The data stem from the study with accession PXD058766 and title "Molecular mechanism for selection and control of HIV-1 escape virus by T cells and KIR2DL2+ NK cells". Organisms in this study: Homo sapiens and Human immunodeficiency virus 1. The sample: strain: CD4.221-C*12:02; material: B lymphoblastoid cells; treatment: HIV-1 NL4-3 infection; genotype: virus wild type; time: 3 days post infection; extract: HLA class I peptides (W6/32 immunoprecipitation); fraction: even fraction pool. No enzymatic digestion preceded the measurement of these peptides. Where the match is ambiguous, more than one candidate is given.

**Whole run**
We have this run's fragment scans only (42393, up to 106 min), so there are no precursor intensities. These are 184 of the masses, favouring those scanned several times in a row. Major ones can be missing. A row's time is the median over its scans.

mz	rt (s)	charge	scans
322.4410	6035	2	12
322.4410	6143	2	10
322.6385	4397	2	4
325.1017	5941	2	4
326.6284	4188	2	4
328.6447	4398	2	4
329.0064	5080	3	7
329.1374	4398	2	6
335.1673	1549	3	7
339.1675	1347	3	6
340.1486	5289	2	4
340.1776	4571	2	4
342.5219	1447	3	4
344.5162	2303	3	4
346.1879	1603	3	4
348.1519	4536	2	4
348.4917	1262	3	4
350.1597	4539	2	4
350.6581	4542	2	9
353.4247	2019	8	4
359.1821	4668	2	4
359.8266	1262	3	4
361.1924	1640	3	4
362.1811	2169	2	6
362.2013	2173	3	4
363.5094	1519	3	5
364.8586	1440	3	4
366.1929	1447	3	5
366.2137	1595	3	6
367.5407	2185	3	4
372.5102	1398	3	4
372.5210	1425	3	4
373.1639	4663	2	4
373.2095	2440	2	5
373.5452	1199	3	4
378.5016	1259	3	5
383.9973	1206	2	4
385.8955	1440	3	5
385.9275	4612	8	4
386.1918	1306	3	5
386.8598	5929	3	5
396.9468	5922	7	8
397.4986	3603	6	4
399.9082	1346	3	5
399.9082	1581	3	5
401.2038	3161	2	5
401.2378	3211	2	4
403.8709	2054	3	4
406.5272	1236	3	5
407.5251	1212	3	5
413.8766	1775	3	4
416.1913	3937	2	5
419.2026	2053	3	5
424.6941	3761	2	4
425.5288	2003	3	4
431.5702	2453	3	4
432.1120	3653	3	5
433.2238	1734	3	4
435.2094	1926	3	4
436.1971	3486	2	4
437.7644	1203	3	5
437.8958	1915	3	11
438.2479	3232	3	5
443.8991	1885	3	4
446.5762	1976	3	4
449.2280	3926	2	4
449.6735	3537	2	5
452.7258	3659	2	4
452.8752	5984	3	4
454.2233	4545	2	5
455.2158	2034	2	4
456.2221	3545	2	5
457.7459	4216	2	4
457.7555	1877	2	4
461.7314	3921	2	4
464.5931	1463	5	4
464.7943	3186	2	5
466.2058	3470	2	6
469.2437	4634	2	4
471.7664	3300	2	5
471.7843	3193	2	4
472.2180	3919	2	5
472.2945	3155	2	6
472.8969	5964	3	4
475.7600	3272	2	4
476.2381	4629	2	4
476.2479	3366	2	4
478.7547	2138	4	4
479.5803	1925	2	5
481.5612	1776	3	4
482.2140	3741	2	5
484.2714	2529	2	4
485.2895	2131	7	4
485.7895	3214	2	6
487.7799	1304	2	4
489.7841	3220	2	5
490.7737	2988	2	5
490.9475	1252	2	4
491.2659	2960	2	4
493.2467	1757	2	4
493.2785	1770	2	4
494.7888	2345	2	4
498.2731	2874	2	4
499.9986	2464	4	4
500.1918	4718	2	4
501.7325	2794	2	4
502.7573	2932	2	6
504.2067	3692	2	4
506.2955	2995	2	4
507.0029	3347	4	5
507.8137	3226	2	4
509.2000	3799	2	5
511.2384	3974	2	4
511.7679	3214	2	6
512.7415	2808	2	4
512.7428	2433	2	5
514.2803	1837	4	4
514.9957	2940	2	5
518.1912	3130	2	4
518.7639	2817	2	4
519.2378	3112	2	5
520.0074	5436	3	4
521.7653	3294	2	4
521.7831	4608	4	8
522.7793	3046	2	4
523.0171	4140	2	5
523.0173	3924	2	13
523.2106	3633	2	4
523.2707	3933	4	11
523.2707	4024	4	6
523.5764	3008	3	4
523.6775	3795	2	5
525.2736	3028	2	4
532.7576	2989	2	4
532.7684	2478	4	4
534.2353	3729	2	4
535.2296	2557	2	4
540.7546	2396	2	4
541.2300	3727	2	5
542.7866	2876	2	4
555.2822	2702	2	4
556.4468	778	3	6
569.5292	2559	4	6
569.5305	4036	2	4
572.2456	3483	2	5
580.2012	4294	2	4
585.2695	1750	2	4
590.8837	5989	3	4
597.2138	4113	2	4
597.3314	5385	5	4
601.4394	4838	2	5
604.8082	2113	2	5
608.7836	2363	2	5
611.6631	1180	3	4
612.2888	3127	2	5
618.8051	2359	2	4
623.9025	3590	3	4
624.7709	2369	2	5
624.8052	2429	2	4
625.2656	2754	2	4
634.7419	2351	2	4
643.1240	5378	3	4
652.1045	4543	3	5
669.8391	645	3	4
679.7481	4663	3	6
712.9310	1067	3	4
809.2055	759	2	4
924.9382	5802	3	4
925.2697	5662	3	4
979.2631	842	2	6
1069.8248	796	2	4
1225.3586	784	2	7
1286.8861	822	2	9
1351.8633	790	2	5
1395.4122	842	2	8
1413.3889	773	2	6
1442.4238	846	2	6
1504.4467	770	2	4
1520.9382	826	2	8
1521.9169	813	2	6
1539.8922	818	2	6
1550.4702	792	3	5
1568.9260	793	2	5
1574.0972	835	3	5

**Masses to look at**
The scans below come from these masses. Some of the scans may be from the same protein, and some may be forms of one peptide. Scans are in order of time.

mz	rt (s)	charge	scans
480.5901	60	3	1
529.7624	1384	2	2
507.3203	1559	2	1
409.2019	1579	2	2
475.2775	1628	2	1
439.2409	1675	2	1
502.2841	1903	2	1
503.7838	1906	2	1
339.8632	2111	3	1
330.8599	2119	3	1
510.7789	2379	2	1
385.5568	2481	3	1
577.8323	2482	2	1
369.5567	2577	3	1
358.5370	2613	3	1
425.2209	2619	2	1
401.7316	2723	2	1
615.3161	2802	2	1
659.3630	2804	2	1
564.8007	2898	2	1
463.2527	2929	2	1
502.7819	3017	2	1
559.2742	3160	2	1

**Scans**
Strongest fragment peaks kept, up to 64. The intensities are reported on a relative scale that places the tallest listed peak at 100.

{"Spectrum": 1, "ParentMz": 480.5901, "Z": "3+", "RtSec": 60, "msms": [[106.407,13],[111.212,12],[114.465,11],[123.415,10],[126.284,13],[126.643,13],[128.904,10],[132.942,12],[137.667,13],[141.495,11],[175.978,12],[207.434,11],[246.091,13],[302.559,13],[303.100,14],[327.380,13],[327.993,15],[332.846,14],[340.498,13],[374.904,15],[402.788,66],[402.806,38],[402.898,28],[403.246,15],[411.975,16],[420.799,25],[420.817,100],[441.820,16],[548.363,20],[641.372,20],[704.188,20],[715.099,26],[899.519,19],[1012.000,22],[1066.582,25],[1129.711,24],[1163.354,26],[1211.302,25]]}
Best match: no confident match

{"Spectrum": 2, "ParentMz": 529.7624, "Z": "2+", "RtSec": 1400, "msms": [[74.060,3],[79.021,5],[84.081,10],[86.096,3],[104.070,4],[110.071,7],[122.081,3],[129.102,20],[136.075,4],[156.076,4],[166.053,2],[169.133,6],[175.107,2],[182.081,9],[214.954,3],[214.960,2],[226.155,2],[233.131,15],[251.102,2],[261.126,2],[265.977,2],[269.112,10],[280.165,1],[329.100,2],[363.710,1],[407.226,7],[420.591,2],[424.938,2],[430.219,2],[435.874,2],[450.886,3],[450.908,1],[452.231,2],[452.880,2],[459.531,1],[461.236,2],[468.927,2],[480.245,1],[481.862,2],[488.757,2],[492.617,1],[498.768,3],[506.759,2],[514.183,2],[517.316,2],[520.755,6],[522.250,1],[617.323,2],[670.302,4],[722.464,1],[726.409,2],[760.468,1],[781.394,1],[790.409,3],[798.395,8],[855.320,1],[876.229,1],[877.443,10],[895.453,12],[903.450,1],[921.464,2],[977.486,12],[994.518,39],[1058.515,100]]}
Best match: M(+15.99)IKKSGESY, almost certain
From: Zinc finger protein 644 (ZNF644, Q9H582)
Annotated peaks: 182.081 is y1; 269.112 is y2; 670.302 is y6; 798.395 is y7; 261.126 is b2; 517.316 is b4; 790.409 is b7; 877.443 is b8; 251.102 is y2-H2O; 726.409 is b7-CH4SO; 430.219 is b8-H2O++; 233.131 is a2; 520.755 is precursor-H2O++; 1058.515 is precursor; 84.081 is imm. K-NH3; 86.096 is imm. L/I; 136.075 is imm. Y

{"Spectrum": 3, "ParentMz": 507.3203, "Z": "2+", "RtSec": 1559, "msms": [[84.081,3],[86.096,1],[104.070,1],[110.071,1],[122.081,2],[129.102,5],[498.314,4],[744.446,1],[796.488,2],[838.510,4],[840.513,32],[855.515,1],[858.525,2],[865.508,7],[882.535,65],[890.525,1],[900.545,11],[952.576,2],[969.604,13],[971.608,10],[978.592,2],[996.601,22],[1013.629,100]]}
Best match: IAARRTGRL, highly likely
From: Large ribosomal subunit protein uL2 (RPL8, P62917)
Annotated peaks: 900.545 is y8; 882.535 is b8; 865.508 is b8-NH3; 498.314 is precursor-H2O++; 1013.629 is precursor; 86.096 is imm. L/I

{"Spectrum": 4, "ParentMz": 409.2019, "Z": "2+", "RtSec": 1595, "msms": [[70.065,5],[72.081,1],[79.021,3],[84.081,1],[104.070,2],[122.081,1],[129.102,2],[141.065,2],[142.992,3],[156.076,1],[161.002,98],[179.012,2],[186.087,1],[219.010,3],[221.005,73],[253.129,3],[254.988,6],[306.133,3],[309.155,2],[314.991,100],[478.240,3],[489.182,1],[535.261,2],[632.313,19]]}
Best match: GGAPGPQPH, highly likely
From: Clathrin light chain A (CLTA, P09496)
Annotated peaks: 156.076 is y1; 253.129 is y2; 478.240 is y4; 535.261 is y5; 632.313 is y6; 186.087 is b3; 70.065 is imm. P

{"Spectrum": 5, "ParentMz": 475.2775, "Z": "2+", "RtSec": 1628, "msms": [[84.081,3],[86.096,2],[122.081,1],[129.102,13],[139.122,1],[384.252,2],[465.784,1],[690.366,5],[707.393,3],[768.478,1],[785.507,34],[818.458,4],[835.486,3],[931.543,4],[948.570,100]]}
Best match: AAKIKGQAY, less likely; or KNGFVGSKL, less likely; or KFEREKI, less likely
More than one peptide fits the precursor and some of the fragments.
From: tRNA (guanosine(18)-2'-O)-methyltransferase TARBP1 (TARBP1, Q13395), if the peptide is right
Annotated peaks for the leading candidate: 768.478 is b8; 84.081 is imm. K-NH3; 86.096 is imm. L/I

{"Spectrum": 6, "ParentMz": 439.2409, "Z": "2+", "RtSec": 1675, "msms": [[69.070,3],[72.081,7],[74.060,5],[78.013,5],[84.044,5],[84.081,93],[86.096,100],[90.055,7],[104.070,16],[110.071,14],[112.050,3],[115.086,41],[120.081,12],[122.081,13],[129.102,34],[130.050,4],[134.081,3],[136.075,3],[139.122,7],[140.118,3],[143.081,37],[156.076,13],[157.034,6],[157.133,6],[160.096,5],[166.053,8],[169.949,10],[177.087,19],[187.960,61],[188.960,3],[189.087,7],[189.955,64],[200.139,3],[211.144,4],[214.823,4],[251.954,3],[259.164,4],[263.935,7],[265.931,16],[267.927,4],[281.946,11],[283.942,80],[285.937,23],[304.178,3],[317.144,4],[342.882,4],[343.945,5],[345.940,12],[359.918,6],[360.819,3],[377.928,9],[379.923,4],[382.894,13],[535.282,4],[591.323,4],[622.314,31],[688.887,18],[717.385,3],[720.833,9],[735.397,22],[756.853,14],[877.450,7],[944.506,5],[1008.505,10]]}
Best match: AAISRTTSA, almost certain
From: Protein NPAT (NPAT, Q14207)
Annotated peaks: 90.055 is y1; 177.087 is y2; 535.282 is y5; 622.314 is y6; 735.397 is y7; 143.081 is b2; 717.385 is y7-H2O; 115.086 is a2; 74.060 is imm. T; 86.096 is imm. L/I

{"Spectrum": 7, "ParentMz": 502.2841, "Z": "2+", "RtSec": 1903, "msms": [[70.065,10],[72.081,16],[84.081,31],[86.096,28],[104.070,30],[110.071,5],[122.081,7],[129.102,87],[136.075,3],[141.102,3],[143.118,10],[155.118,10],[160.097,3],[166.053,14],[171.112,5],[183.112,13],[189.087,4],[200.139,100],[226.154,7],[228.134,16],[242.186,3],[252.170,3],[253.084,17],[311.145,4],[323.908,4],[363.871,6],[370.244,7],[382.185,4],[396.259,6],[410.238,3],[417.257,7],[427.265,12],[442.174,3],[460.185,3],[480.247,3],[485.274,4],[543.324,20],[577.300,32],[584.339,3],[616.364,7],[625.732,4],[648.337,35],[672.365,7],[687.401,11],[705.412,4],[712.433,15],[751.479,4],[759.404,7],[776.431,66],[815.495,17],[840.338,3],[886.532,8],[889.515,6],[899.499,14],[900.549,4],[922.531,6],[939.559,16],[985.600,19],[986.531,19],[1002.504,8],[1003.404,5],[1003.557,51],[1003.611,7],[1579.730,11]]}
Best match: NIKAPKVSM(+15.99), almost certain
From: Neuroblast differentiation-associated protein AHNAK (AHNAK, Q09666)
Annotated peaks: 166.053 is y1; 253.084 is y2; 480.247 is y4; 577.300 is y5; 648.337 is y6; 776.431 is y7; 889.515 is y8; 228.134 is b2; 427.265 is b4; 751.479 is b7; 189.087 is y2-CH4SO; 584.339 is y6-CH4SO; 712.433 is y7-CH4SO; 759.404 is y7-NH3; 410.238 is b4-NH3; 200.139 is a2; 1003.557 is precursor; 226.154 is PK internal; 242.186 is IK internal; 396.259 is APKV internal; 70.065 is imm. P; 72.081 is imm. V; 84.081 is imm. K-NH3; 86.096 is imm. L/I

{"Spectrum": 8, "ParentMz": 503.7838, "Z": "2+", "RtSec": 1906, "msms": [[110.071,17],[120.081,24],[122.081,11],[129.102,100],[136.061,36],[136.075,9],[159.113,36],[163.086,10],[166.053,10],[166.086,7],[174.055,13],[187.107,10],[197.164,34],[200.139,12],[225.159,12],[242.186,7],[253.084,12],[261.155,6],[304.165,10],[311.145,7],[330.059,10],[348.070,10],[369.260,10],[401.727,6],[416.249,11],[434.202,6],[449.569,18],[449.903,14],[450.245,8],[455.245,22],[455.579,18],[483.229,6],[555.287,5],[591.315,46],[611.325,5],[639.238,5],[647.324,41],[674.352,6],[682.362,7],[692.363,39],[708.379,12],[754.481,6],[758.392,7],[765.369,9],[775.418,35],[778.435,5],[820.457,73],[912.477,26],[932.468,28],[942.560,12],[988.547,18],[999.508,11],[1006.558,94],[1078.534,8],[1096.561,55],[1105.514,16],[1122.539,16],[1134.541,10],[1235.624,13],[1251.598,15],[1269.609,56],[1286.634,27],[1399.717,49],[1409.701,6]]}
Best match: SVKTPKISM(+15.99), almost certain
From: Neuroblast differentiation-associated protein AHNAK (AHNAK, Q09666)
Annotated peaks: 166.053 is y1; 253.084 is y2; 591.315 is y5; 692.363 is y6; 820.457 is y7; 187.107 is b2; 416.249 is b4; 754.481 is b7; 674.352 is y6-H2O; 401.727 is y7-H2O++; 159.113 is a2; 1006.558 is precursor

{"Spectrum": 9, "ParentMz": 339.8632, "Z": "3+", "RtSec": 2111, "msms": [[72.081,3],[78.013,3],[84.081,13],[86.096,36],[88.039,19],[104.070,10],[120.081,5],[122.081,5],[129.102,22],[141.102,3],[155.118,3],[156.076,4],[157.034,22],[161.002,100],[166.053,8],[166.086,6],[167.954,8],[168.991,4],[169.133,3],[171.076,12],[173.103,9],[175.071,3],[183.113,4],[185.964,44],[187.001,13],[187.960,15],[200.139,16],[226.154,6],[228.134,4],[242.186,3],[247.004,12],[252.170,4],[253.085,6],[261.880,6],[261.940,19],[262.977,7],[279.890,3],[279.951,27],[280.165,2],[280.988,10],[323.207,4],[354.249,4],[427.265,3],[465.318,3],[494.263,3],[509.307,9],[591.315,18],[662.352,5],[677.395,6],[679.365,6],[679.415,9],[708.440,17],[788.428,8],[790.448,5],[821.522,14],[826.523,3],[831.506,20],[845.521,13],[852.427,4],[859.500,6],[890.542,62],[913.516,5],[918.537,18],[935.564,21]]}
Best match: NIKAPKISM(+15.99), highly likely
From: Neuroblast differentiation-associated protein AHNAK (AHNAK, Q09666)
Annotated peaks: 166.053 is y1; 253.085 is y2; 494.263 is y4; 591.315 is y5; 662.352 is y6; 790.448 is y7; 228.134 is b2; 427.265 is b4; 200.139 is a2; 84.081 is imm. K-NH3; 86.096 is imm. L/I

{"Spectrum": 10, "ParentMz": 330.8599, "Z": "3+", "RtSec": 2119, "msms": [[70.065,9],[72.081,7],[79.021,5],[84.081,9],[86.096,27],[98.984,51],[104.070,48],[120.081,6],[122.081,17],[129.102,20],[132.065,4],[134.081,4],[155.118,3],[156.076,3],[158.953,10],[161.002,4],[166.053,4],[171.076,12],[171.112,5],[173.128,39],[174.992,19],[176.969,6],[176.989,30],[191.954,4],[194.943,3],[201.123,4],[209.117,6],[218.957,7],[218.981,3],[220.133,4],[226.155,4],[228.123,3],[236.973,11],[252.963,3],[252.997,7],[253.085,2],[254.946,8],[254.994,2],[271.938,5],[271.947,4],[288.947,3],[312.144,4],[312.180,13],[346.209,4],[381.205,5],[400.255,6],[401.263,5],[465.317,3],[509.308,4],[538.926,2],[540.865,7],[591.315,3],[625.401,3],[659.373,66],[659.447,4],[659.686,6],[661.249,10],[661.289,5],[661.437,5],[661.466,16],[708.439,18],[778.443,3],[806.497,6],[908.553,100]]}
Best match: SIKAPKISM(+15.99), highly likely
From: Neuroblast differentiation-associated protein AHNAK (AHNAK, Q09666)
Annotated peaks: 166.053 is y1; 253.085 is y2; 591.315 is y5; 201.123 is b2; 400.255 is b4; 625.401 is b6; 173.128 is a2; 70.065 is imm. P; 84.081 is imm. K-NH3; 86.096 is imm. L/I

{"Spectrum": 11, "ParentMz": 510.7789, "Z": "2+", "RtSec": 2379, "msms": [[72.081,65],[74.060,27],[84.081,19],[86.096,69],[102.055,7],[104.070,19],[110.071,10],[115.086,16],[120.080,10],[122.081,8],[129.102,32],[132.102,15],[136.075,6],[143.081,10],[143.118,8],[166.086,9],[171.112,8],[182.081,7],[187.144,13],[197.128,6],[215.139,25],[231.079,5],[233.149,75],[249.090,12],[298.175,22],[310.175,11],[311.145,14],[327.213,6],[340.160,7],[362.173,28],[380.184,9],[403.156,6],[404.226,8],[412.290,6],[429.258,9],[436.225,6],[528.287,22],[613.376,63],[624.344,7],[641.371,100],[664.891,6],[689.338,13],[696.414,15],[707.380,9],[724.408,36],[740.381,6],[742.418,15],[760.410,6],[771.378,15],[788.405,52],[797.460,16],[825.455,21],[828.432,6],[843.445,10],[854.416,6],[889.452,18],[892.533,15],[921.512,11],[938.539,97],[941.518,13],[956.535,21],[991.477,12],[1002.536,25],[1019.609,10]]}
Best match: VARSNIM(+15.99)TL, almost certain
From: Transportin-2 (TNPO2, O14787)
Annotated peaks: 132.102 is y1; 233.149 is y2; 380.184 is y3; 171.112 is b2; 327.213 is b3; 528.287 is b5; 641.371 is b6; 788.405 is b7; 889.452 is b8; 215.139 is y2-H2O; 362.173 is y3-H2O; 624.344 is b6-NH3; 724.408 is b7-CH4SO; 771.378 is b7-NH3; 825.455 is b8-CH4SO; 436.225 is b8-H2O++; 143.118 is a2; 613.376 is a6; 760.410 is a7; 231.079 is M(+15.99)T-H2O internal; 249.090 is M(+15.99)T internal; 72.081 is imm. V; 74.060 is imm. T; 86.096 is imm. L/I

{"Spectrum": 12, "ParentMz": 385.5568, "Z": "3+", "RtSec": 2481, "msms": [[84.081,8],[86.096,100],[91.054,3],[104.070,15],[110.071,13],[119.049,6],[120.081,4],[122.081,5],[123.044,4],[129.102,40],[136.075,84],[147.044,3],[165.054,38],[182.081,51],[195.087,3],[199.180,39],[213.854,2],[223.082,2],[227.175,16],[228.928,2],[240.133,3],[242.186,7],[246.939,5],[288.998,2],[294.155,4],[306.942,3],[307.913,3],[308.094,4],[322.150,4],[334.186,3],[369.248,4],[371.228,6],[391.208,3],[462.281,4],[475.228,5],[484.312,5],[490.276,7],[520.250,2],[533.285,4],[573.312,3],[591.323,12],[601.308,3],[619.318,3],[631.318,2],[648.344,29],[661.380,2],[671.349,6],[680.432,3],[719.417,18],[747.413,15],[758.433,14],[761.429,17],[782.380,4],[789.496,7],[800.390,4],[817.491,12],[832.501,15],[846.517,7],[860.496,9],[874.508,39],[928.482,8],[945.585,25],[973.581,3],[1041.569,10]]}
Best match: ILKEPVHGVY, almost certain
From: Protease and reverse transcriptase (pol, V6BSL7, HIV-1 M:C)
Annotated peaks: 182.081 is y1; 475.228 is y4; 671.349 is y6; 800.390 is y7; 928.482 is y8; 1041.569 is y9; 227.175 is b2; 484.312 is b4; 680.432 is b6; 817.491 is b7; 874.508 is b8; 973.581 is b9; 782.380 is y7-H2O; 199.180 is a2; 789.496 is a7; 846.517 is a8; 945.585 is a9; 195.087 is HG internal; 242.186 is LK internal; 294.155 is VHG internal; 334.186 is PVH internal; 371.228 is LKE internal; 391.208 is PVHG internal; 490.276 is PVHGV internal; 84.081 is imm. K-NH3; 86.096 is imm. L/I; 110.071 is imm. H; 136.075 is imm. Y

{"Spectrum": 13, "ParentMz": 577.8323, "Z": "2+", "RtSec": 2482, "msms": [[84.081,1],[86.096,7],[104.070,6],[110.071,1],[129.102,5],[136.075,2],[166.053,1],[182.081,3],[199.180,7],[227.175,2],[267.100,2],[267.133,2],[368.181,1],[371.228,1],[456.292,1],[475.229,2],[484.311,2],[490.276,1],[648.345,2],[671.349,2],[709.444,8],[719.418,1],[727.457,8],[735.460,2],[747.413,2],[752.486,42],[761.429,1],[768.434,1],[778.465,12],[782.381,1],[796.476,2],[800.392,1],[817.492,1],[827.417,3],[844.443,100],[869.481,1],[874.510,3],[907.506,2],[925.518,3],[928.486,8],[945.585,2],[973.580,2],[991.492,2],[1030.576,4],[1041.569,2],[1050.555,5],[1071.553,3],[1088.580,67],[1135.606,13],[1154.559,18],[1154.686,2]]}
Same neutral mass as scan 12, at another charge and at about the same time. Shared peaks include scan 12's b8, b9, y1, y4, y6, y7, y8 and y9.
Best match: ILKEPVHGVY, highly likely
From: Protease and reverse transcriptase (pol, V6BSL7, HIV-1 M:C)
Annotated peaks: 182.081 is y1; 475.229 is y4; 671.349 is y6; 800.392 is y7; 928.486 is y8; 1041.569 is y9; 227.175 is b2; 484.311 is b4; 817.492 is b7; 874.510 is b8; 973.580 is b9; 782.381 is y7-H2O; 199.180 is a2; 945.585 is a9; 84.081 is imm. K-NH3; 86.096 is imm. L/I; 110.071 is imm. H; 136.075 is imm. Y

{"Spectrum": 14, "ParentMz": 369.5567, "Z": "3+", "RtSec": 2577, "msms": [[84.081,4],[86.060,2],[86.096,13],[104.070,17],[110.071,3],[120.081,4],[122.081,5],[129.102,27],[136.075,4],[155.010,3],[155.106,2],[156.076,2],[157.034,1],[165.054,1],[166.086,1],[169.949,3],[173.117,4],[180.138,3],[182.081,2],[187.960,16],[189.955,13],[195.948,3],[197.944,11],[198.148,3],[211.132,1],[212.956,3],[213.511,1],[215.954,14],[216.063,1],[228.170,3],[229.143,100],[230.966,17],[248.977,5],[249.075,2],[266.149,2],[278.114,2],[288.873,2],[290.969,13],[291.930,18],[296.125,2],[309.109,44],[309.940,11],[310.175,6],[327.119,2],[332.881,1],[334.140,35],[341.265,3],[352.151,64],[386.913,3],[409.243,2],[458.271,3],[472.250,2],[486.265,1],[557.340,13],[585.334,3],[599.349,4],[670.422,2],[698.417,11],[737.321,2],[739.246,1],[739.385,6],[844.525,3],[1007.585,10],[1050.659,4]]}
Best match: VSREILVKY, highly likely
From: SET domain-containing protein 4 (SETD4, Q9NVD3)
Annotated peaks: 182.081 is y1; 310.175 is y2; 409.243 is y3; 1007.585 is y8; 472.250 is b4; 585.334 is b5; 698.417 is b6; 557.340 is a5; 670.422 is a6; 84.081 is imm. K-NH3; 86.096 is imm. L/I; 136.075 is imm. Y

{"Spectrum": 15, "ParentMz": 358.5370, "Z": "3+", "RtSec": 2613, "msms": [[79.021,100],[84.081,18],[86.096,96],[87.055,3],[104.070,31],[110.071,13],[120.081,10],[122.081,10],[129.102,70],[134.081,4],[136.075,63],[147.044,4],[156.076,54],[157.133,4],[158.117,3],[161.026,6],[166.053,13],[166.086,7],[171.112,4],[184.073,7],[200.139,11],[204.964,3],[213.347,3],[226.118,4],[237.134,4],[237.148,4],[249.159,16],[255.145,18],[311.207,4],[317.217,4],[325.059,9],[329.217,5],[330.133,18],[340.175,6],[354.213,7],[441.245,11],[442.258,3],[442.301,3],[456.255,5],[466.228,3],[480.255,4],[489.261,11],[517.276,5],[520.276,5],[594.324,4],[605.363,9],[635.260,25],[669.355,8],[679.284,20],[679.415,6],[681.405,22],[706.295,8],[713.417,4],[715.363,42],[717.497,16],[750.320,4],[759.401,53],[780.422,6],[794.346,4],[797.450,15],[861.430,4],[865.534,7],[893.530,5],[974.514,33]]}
Best match: YIKDLSVVH, almost certain
From: CTD nuclear envelope phosphatase 1 (CTDNEP1, O95476)
Annotated peaks: 156.076 is y1; 255.145 is y2; 354.213 is y3; 441.245 is y4; 669.355 is y6; 797.450 is y7; 520.276 is b4; 237.134 is y2-H2O; 780.422 is y7-NH3; 249.159 is a2; 84.081 is imm. K-NH3; 86.096 is imm. L/I; 110.071 is imm. H; 136.075 is imm. Y

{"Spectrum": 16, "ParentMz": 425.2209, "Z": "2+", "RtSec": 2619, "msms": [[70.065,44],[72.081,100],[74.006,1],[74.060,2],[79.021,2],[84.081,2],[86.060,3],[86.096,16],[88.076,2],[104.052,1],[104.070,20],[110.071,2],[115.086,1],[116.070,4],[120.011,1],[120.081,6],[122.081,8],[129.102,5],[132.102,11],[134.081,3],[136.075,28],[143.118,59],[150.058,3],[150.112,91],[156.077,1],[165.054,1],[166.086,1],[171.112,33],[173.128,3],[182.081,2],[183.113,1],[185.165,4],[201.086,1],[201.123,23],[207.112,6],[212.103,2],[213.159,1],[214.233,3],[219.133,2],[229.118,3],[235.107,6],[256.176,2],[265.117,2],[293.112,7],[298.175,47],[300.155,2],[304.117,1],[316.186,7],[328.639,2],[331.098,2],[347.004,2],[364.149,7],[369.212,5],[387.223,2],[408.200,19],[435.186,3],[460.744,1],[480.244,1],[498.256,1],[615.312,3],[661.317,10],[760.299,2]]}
Best match: VAYEAPSL, almost certain
From: Proteasome subunit beta type-4 (PSMB4, P28070)
Annotated peaks: 132.102 is y1; 219.133 is y2; 316.186 is y3; 387.223 is y4; 171.112 is b2; 201.123 is y2-H2O; 298.175 is y3-H2O; 369.212 is y4-H2O; 498.256 is y5-H2O; 661.317 is y6-H2O; 143.118 is a2; 201.086 is EA internal; 207.112 is AY-CO internal; 235.107 is AY internal; 265.117 is YE-CO internal; 293.112 is YE internal; 364.149 is AYE internal; 435.186 is AYEA internal; 70.065 is imm. P; 72.081 is imm. V; 86.096 is imm. L/I; 136.075 is imm. Y

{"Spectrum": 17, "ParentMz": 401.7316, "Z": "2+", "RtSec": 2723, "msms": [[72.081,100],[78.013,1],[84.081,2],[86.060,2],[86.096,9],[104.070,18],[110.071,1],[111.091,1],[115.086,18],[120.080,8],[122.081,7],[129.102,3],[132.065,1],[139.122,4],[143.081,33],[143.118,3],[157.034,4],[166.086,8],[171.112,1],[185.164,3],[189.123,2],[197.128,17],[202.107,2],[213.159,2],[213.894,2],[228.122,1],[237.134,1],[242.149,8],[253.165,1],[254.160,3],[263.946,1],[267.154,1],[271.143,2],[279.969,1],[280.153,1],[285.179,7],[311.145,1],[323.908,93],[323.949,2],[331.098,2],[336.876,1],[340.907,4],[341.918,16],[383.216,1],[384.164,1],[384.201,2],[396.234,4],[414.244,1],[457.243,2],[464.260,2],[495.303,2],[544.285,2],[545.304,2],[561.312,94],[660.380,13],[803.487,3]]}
Best match: AAVPRAAF, almost certain
From: Endoplasmic reticulum resident protein 29 (ERP29, P30040)
Annotated peaks: 166.086 is y1; 464.260 is y4; 561.312 is y5; 660.380 is y6; 143.081 is b2; 242.149 is b3; 495.303 is b5; 544.285 is y5-NH3; 115.086 is a2; 143.118 is AV-CO internal; 171.112 is AV internal; 197.128 is VP internal; 254.160 is PR internal; 396.234 is PRAA internal; 72.081 is imm. V; 120.080 is imm. F

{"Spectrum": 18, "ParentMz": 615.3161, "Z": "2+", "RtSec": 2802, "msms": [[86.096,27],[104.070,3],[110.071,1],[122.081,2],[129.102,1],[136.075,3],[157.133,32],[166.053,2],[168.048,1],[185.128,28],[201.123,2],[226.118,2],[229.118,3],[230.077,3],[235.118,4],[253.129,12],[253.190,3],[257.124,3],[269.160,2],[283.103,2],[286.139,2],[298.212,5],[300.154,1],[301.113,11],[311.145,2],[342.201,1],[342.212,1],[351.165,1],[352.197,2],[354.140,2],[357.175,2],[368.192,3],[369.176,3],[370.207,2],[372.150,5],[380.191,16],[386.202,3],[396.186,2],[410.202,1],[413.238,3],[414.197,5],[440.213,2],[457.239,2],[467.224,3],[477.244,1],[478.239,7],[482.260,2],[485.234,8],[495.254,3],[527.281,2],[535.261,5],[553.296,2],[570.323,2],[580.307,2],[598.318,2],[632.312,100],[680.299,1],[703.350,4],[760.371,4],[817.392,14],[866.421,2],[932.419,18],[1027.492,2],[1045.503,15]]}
Against scan 4, this peptide measures about 412.23 Da heavier. Shared peaks include scan 4's y2, y4, y5 and y6. Moved by the same mass: scan 4's b3 to 598.318 (b7 here).
Best match: AILDGGAPGPQPH, almost certain
From: Clathrin light chain A (CLTA, P09496)
Annotated peaks: 253.129 is y2; 478.239 is y4; 535.261 is y5; 632.312 is y6; 703.350 is y7; 760.371 is y8; 817.392 is y9; 932.419 is y10; 1045.503 is y11; 185.128 is b2; 298.212 is b3; 413.238 is b4; 527.281 is b6; 598.318 is b7; 235.118 is y2-H2O; 1027.492 is y11-H2O; 580.307 is b7-H2O; 157.133 is a2; 570.323 is a7; 201.123 is LD-CO internal; 226.118 is PQ internal; 229.118 is LD internal; 230.077 is DGG internal; 286.139 is LDG internal; 301.113 is DGGA internal; 342.201 is ILD internal; 380.191 is PGPQ internal; 477.244 is PGPQP internal; 86.096 is imm. L/I; 110.071 is imm. H

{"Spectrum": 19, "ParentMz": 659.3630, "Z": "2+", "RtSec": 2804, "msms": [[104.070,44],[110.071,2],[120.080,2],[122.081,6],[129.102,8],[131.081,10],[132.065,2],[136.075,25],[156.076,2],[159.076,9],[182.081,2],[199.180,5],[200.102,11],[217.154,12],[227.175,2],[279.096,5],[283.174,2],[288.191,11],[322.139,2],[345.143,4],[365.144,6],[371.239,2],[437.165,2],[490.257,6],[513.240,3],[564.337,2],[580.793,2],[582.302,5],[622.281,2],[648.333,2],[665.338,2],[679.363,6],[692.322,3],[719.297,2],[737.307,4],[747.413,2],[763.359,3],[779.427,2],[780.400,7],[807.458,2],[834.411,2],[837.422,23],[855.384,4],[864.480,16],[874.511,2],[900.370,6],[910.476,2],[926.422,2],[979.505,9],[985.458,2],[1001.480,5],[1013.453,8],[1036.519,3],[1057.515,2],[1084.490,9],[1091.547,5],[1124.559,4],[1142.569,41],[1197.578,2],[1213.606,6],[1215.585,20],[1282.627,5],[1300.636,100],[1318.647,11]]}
Compared with scan 13, the neutral mass is about 163.06 Da heavier. The peaks in common include that scan's b2, b8 and y1. Shifted by that mass: that scan's y6 to 834.411 (y7 here), y8 to 1091.547 (y9 here).
Best match: ILKEPVHGVYY, about even; or KAKNLAGMSEAVV, less likely
More than one peptide fits the precursor and some of the fragments.
From: Protease and reverse transcriptase (pol, V6BSL7, HIV-1 M:C), if the peptide is right
Annotated peaks for the leading candidate: 182.081 is y1; 345.143 is y2; 834.411 is y7; 1091.547 is y9; 227.175 is b2; 874.511 is b8; 564.337 is b5-NH3; 199.180 is a2; 110.071 is imm. H; 136.075 is imm. Y

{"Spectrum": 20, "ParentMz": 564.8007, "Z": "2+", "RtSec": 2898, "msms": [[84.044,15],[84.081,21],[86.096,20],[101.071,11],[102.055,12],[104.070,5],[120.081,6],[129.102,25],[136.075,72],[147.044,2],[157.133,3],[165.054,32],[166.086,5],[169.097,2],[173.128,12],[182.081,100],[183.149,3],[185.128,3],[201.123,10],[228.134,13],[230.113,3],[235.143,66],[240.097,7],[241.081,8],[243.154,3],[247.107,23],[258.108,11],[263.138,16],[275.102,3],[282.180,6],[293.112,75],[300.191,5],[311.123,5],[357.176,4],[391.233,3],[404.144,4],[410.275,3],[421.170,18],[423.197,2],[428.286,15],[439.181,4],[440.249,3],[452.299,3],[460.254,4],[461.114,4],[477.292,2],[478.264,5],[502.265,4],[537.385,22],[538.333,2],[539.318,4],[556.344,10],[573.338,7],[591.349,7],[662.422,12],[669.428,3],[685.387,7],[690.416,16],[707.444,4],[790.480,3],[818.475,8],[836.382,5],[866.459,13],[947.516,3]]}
Best match: YVKSIVQEY, almost certain
From: tRNA (guanosine(18)-2'-O)-methyltransferase TARBP1 (TARBP1, Q13395)
Annotated peaks: 182.081 is y1; 311.123 is y2; 439.181 is y3; 866.459 is y7; 263.138 is b2; 391.233 is b3; 478.264 is b4; 591.349 is b5; 690.416 is b6; 818.475 is b7; 947.516 is b8; 293.112 is y2-H2O; 421.170 is y3-H2O; 460.254 is b4-H2O; 573.338 is b5-H2O; 235.143 is a2; 662.422 is a6; 790.480 is a7; 173.128 is SI-CO internal; 201.123 is SI internal; 228.134 is VQ internal; 230.113 is QE-CO internal; 240.097 is QE-H2O internal; 258.108 is QE internal; 282.180 is SIV-H2O internal; 300.191 is SIV internal; 357.176 is VQE internal; 428.286 is VKSI internal; 84.044 is imm. E-H2O; 84.081 is imm. K-NH3; 86.096 is imm. L/I; 101.071 is imm. Q; 102.055 is imm. E; 136.075 is imm. Y

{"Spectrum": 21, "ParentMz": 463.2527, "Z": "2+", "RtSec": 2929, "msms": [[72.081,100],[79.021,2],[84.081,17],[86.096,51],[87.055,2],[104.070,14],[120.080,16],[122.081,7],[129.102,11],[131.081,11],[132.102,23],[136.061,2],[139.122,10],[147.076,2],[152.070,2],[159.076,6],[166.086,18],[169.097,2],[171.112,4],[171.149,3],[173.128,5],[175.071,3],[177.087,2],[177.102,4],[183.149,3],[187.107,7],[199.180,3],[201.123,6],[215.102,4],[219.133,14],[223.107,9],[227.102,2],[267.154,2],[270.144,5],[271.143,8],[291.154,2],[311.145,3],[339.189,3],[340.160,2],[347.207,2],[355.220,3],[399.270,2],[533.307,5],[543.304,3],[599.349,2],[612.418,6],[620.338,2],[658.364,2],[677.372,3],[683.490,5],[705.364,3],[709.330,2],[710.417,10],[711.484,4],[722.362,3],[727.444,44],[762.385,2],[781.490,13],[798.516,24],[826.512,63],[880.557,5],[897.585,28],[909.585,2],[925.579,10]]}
Best match: KAFSVSSSL, highly likely
From: Zinc finger protein 563 (ZNF563, Q8TA94) (or a close relative)
Annotated peaks: 132.102 is y1; 219.133 is y2; 347.207 is b3; 533.307 is b5; 267.154 is b5++; 620.338 is b6; 201.123 is y2-H2O; 72.081 is imm. V; 84.081 is imm. K-NH3; 86.096 is imm. L/I; 120.080 is imm. F

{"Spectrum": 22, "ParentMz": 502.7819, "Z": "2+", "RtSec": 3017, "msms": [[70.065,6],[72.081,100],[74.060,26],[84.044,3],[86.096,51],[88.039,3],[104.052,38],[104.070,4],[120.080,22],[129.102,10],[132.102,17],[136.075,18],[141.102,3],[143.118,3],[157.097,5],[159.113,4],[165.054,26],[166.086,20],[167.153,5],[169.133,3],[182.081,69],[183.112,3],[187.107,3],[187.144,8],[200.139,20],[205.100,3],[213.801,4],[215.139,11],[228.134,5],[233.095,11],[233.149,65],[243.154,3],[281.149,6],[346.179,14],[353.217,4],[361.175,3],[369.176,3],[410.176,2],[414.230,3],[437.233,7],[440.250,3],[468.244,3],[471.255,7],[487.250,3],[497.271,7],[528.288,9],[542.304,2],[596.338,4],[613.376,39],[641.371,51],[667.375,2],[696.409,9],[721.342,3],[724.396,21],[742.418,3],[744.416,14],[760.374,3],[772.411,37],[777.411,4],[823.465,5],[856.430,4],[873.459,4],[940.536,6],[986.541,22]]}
Compared with scan 11, this peptide measures about 15.99 Da lighter. The peaks in common include scan 11's b5, b6, y1 and y2. Moved by the same mass: that scan's b7 to 772.411, b8 to 873.459.
Best match: VARSNIMTL, highly likely
From: Transportin-2 (TNPO2, O14787)
Annotated peaks: 132.102 is y1; 233.149 is y2; 528.288 is b5; 641.371 is b6; 772.411 is b7; 873.459 is b8; 437.233 is b8++; 215.139 is y2-H2O; 346.179 is y3-H2O; 856.430 is b8-NH3; 143.118 is a2; 613.376 is a6; 744.416 is a7; 200.139 is NI-CO internal; 205.100 is MT-CO internal; 228.134 is NI internal; 233.095 is MT internal; 72.081 is imm. V; 74.060 is imm. T; 86.096 is imm. L/I; 104.052 is imm. M

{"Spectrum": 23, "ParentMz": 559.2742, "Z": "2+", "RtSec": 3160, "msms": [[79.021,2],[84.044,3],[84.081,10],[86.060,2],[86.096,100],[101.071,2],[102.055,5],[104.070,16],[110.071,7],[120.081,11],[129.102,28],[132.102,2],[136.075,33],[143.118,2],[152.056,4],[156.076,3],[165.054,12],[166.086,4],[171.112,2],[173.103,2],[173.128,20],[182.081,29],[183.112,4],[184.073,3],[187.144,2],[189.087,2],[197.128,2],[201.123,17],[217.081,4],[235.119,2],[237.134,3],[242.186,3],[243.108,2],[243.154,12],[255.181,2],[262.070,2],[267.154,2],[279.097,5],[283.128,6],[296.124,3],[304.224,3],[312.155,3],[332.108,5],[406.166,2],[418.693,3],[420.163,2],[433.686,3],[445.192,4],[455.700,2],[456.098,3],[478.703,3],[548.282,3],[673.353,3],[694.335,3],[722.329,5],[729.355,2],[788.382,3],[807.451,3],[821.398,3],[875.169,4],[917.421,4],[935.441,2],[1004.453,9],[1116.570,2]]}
Best match: ISEDIKSYY, almost certain
From: Tyrosine-protein phosphatase non-receptor type 1 (PTPN1, P18031)
Annotated peaks: 182.081 is y1; 673.353 is y5; 788.382 is y6; 917.421 is y7; 1004.453 is y8; 201.123 is b2; 445.192 is b4; 183.112 is b2-H2O; 312.155 is b3-H2O; 173.128 is a2; 189.087 is SE-CO internal; 217.081 is SE internal; 242.186 is IK internal; 332.108 is SED internal; 84.044 is imm. E-H2O; 84.081 is imm. K-NH3; 86.096 is imm. L/I; 102.055 is imm. E; 136.075 is imm. Y

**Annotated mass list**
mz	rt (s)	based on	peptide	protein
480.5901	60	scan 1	not assigned	-
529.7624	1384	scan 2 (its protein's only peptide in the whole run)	M(+15.99)IKKSGESY	ZNF644 (rests on one peptide)
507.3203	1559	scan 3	IAARRTGRL	RPL8
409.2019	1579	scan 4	GGAPGPQPH	CLTA
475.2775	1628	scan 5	AAKIKGQAY (only a guess)	TARBP1, if the peptide is right
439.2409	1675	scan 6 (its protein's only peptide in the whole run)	AAISRTTSA	NPAT (rests on one peptide)
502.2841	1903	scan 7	NIKAPKVSM(+15.99)	AHNAK
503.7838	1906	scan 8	SVKTPKISM(+15.99)	AHNAK
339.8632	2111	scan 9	NIKAPKISM(+15.99)	AHNAK
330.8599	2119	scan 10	SIKAPKISM(+15.99)	AHNAK
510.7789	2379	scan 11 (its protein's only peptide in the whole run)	VARSNIM(+15.99)TL	TNPO2 (rests on one peptide)
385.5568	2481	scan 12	ILKEPVHGVY	pol
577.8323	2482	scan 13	ILKEPVHGVY	pol
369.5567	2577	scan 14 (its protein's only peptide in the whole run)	VSREILVKY	SETD4 (rests on one peptide)
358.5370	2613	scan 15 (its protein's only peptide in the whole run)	YIKDLSVVH	CTDNEP1 (rests on one peptide)
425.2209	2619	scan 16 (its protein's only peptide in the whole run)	VAYEAPSL	PSMB4 (rests on one peptide)
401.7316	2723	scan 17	AAVPRAAF	ERP29
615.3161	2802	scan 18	AILDGGAPGPQPH	CLTA
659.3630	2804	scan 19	ILKEPVHGVYY (uncertain)	pol, if the peptide is right
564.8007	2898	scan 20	YVKSIVQEY	TARBP1
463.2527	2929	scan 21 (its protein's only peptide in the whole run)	KAFSVSSSL	ZNF563 (or a close relative) (rests on one peptide)
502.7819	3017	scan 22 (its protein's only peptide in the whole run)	VARSNIMTL	TNPO2 (rests on one peptide)
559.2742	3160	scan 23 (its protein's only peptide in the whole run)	ISEDIKSYY	PTPN1 (rests on one peptide)

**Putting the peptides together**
- Scans 4 and 18: 2 peptides of Clathrin light chain A (CLTA, P09496). These scans cover residues 53-65 of its 248 residues.
- Scans 7, 8, 9 and 10: 4 peptides of Neuroblast differentiation-associated protein AHNAK (AHNAK, Q09666). These scans cover residues 691-699, 940-948, 1775-1783 and 4715-4723 of its 5890 residues.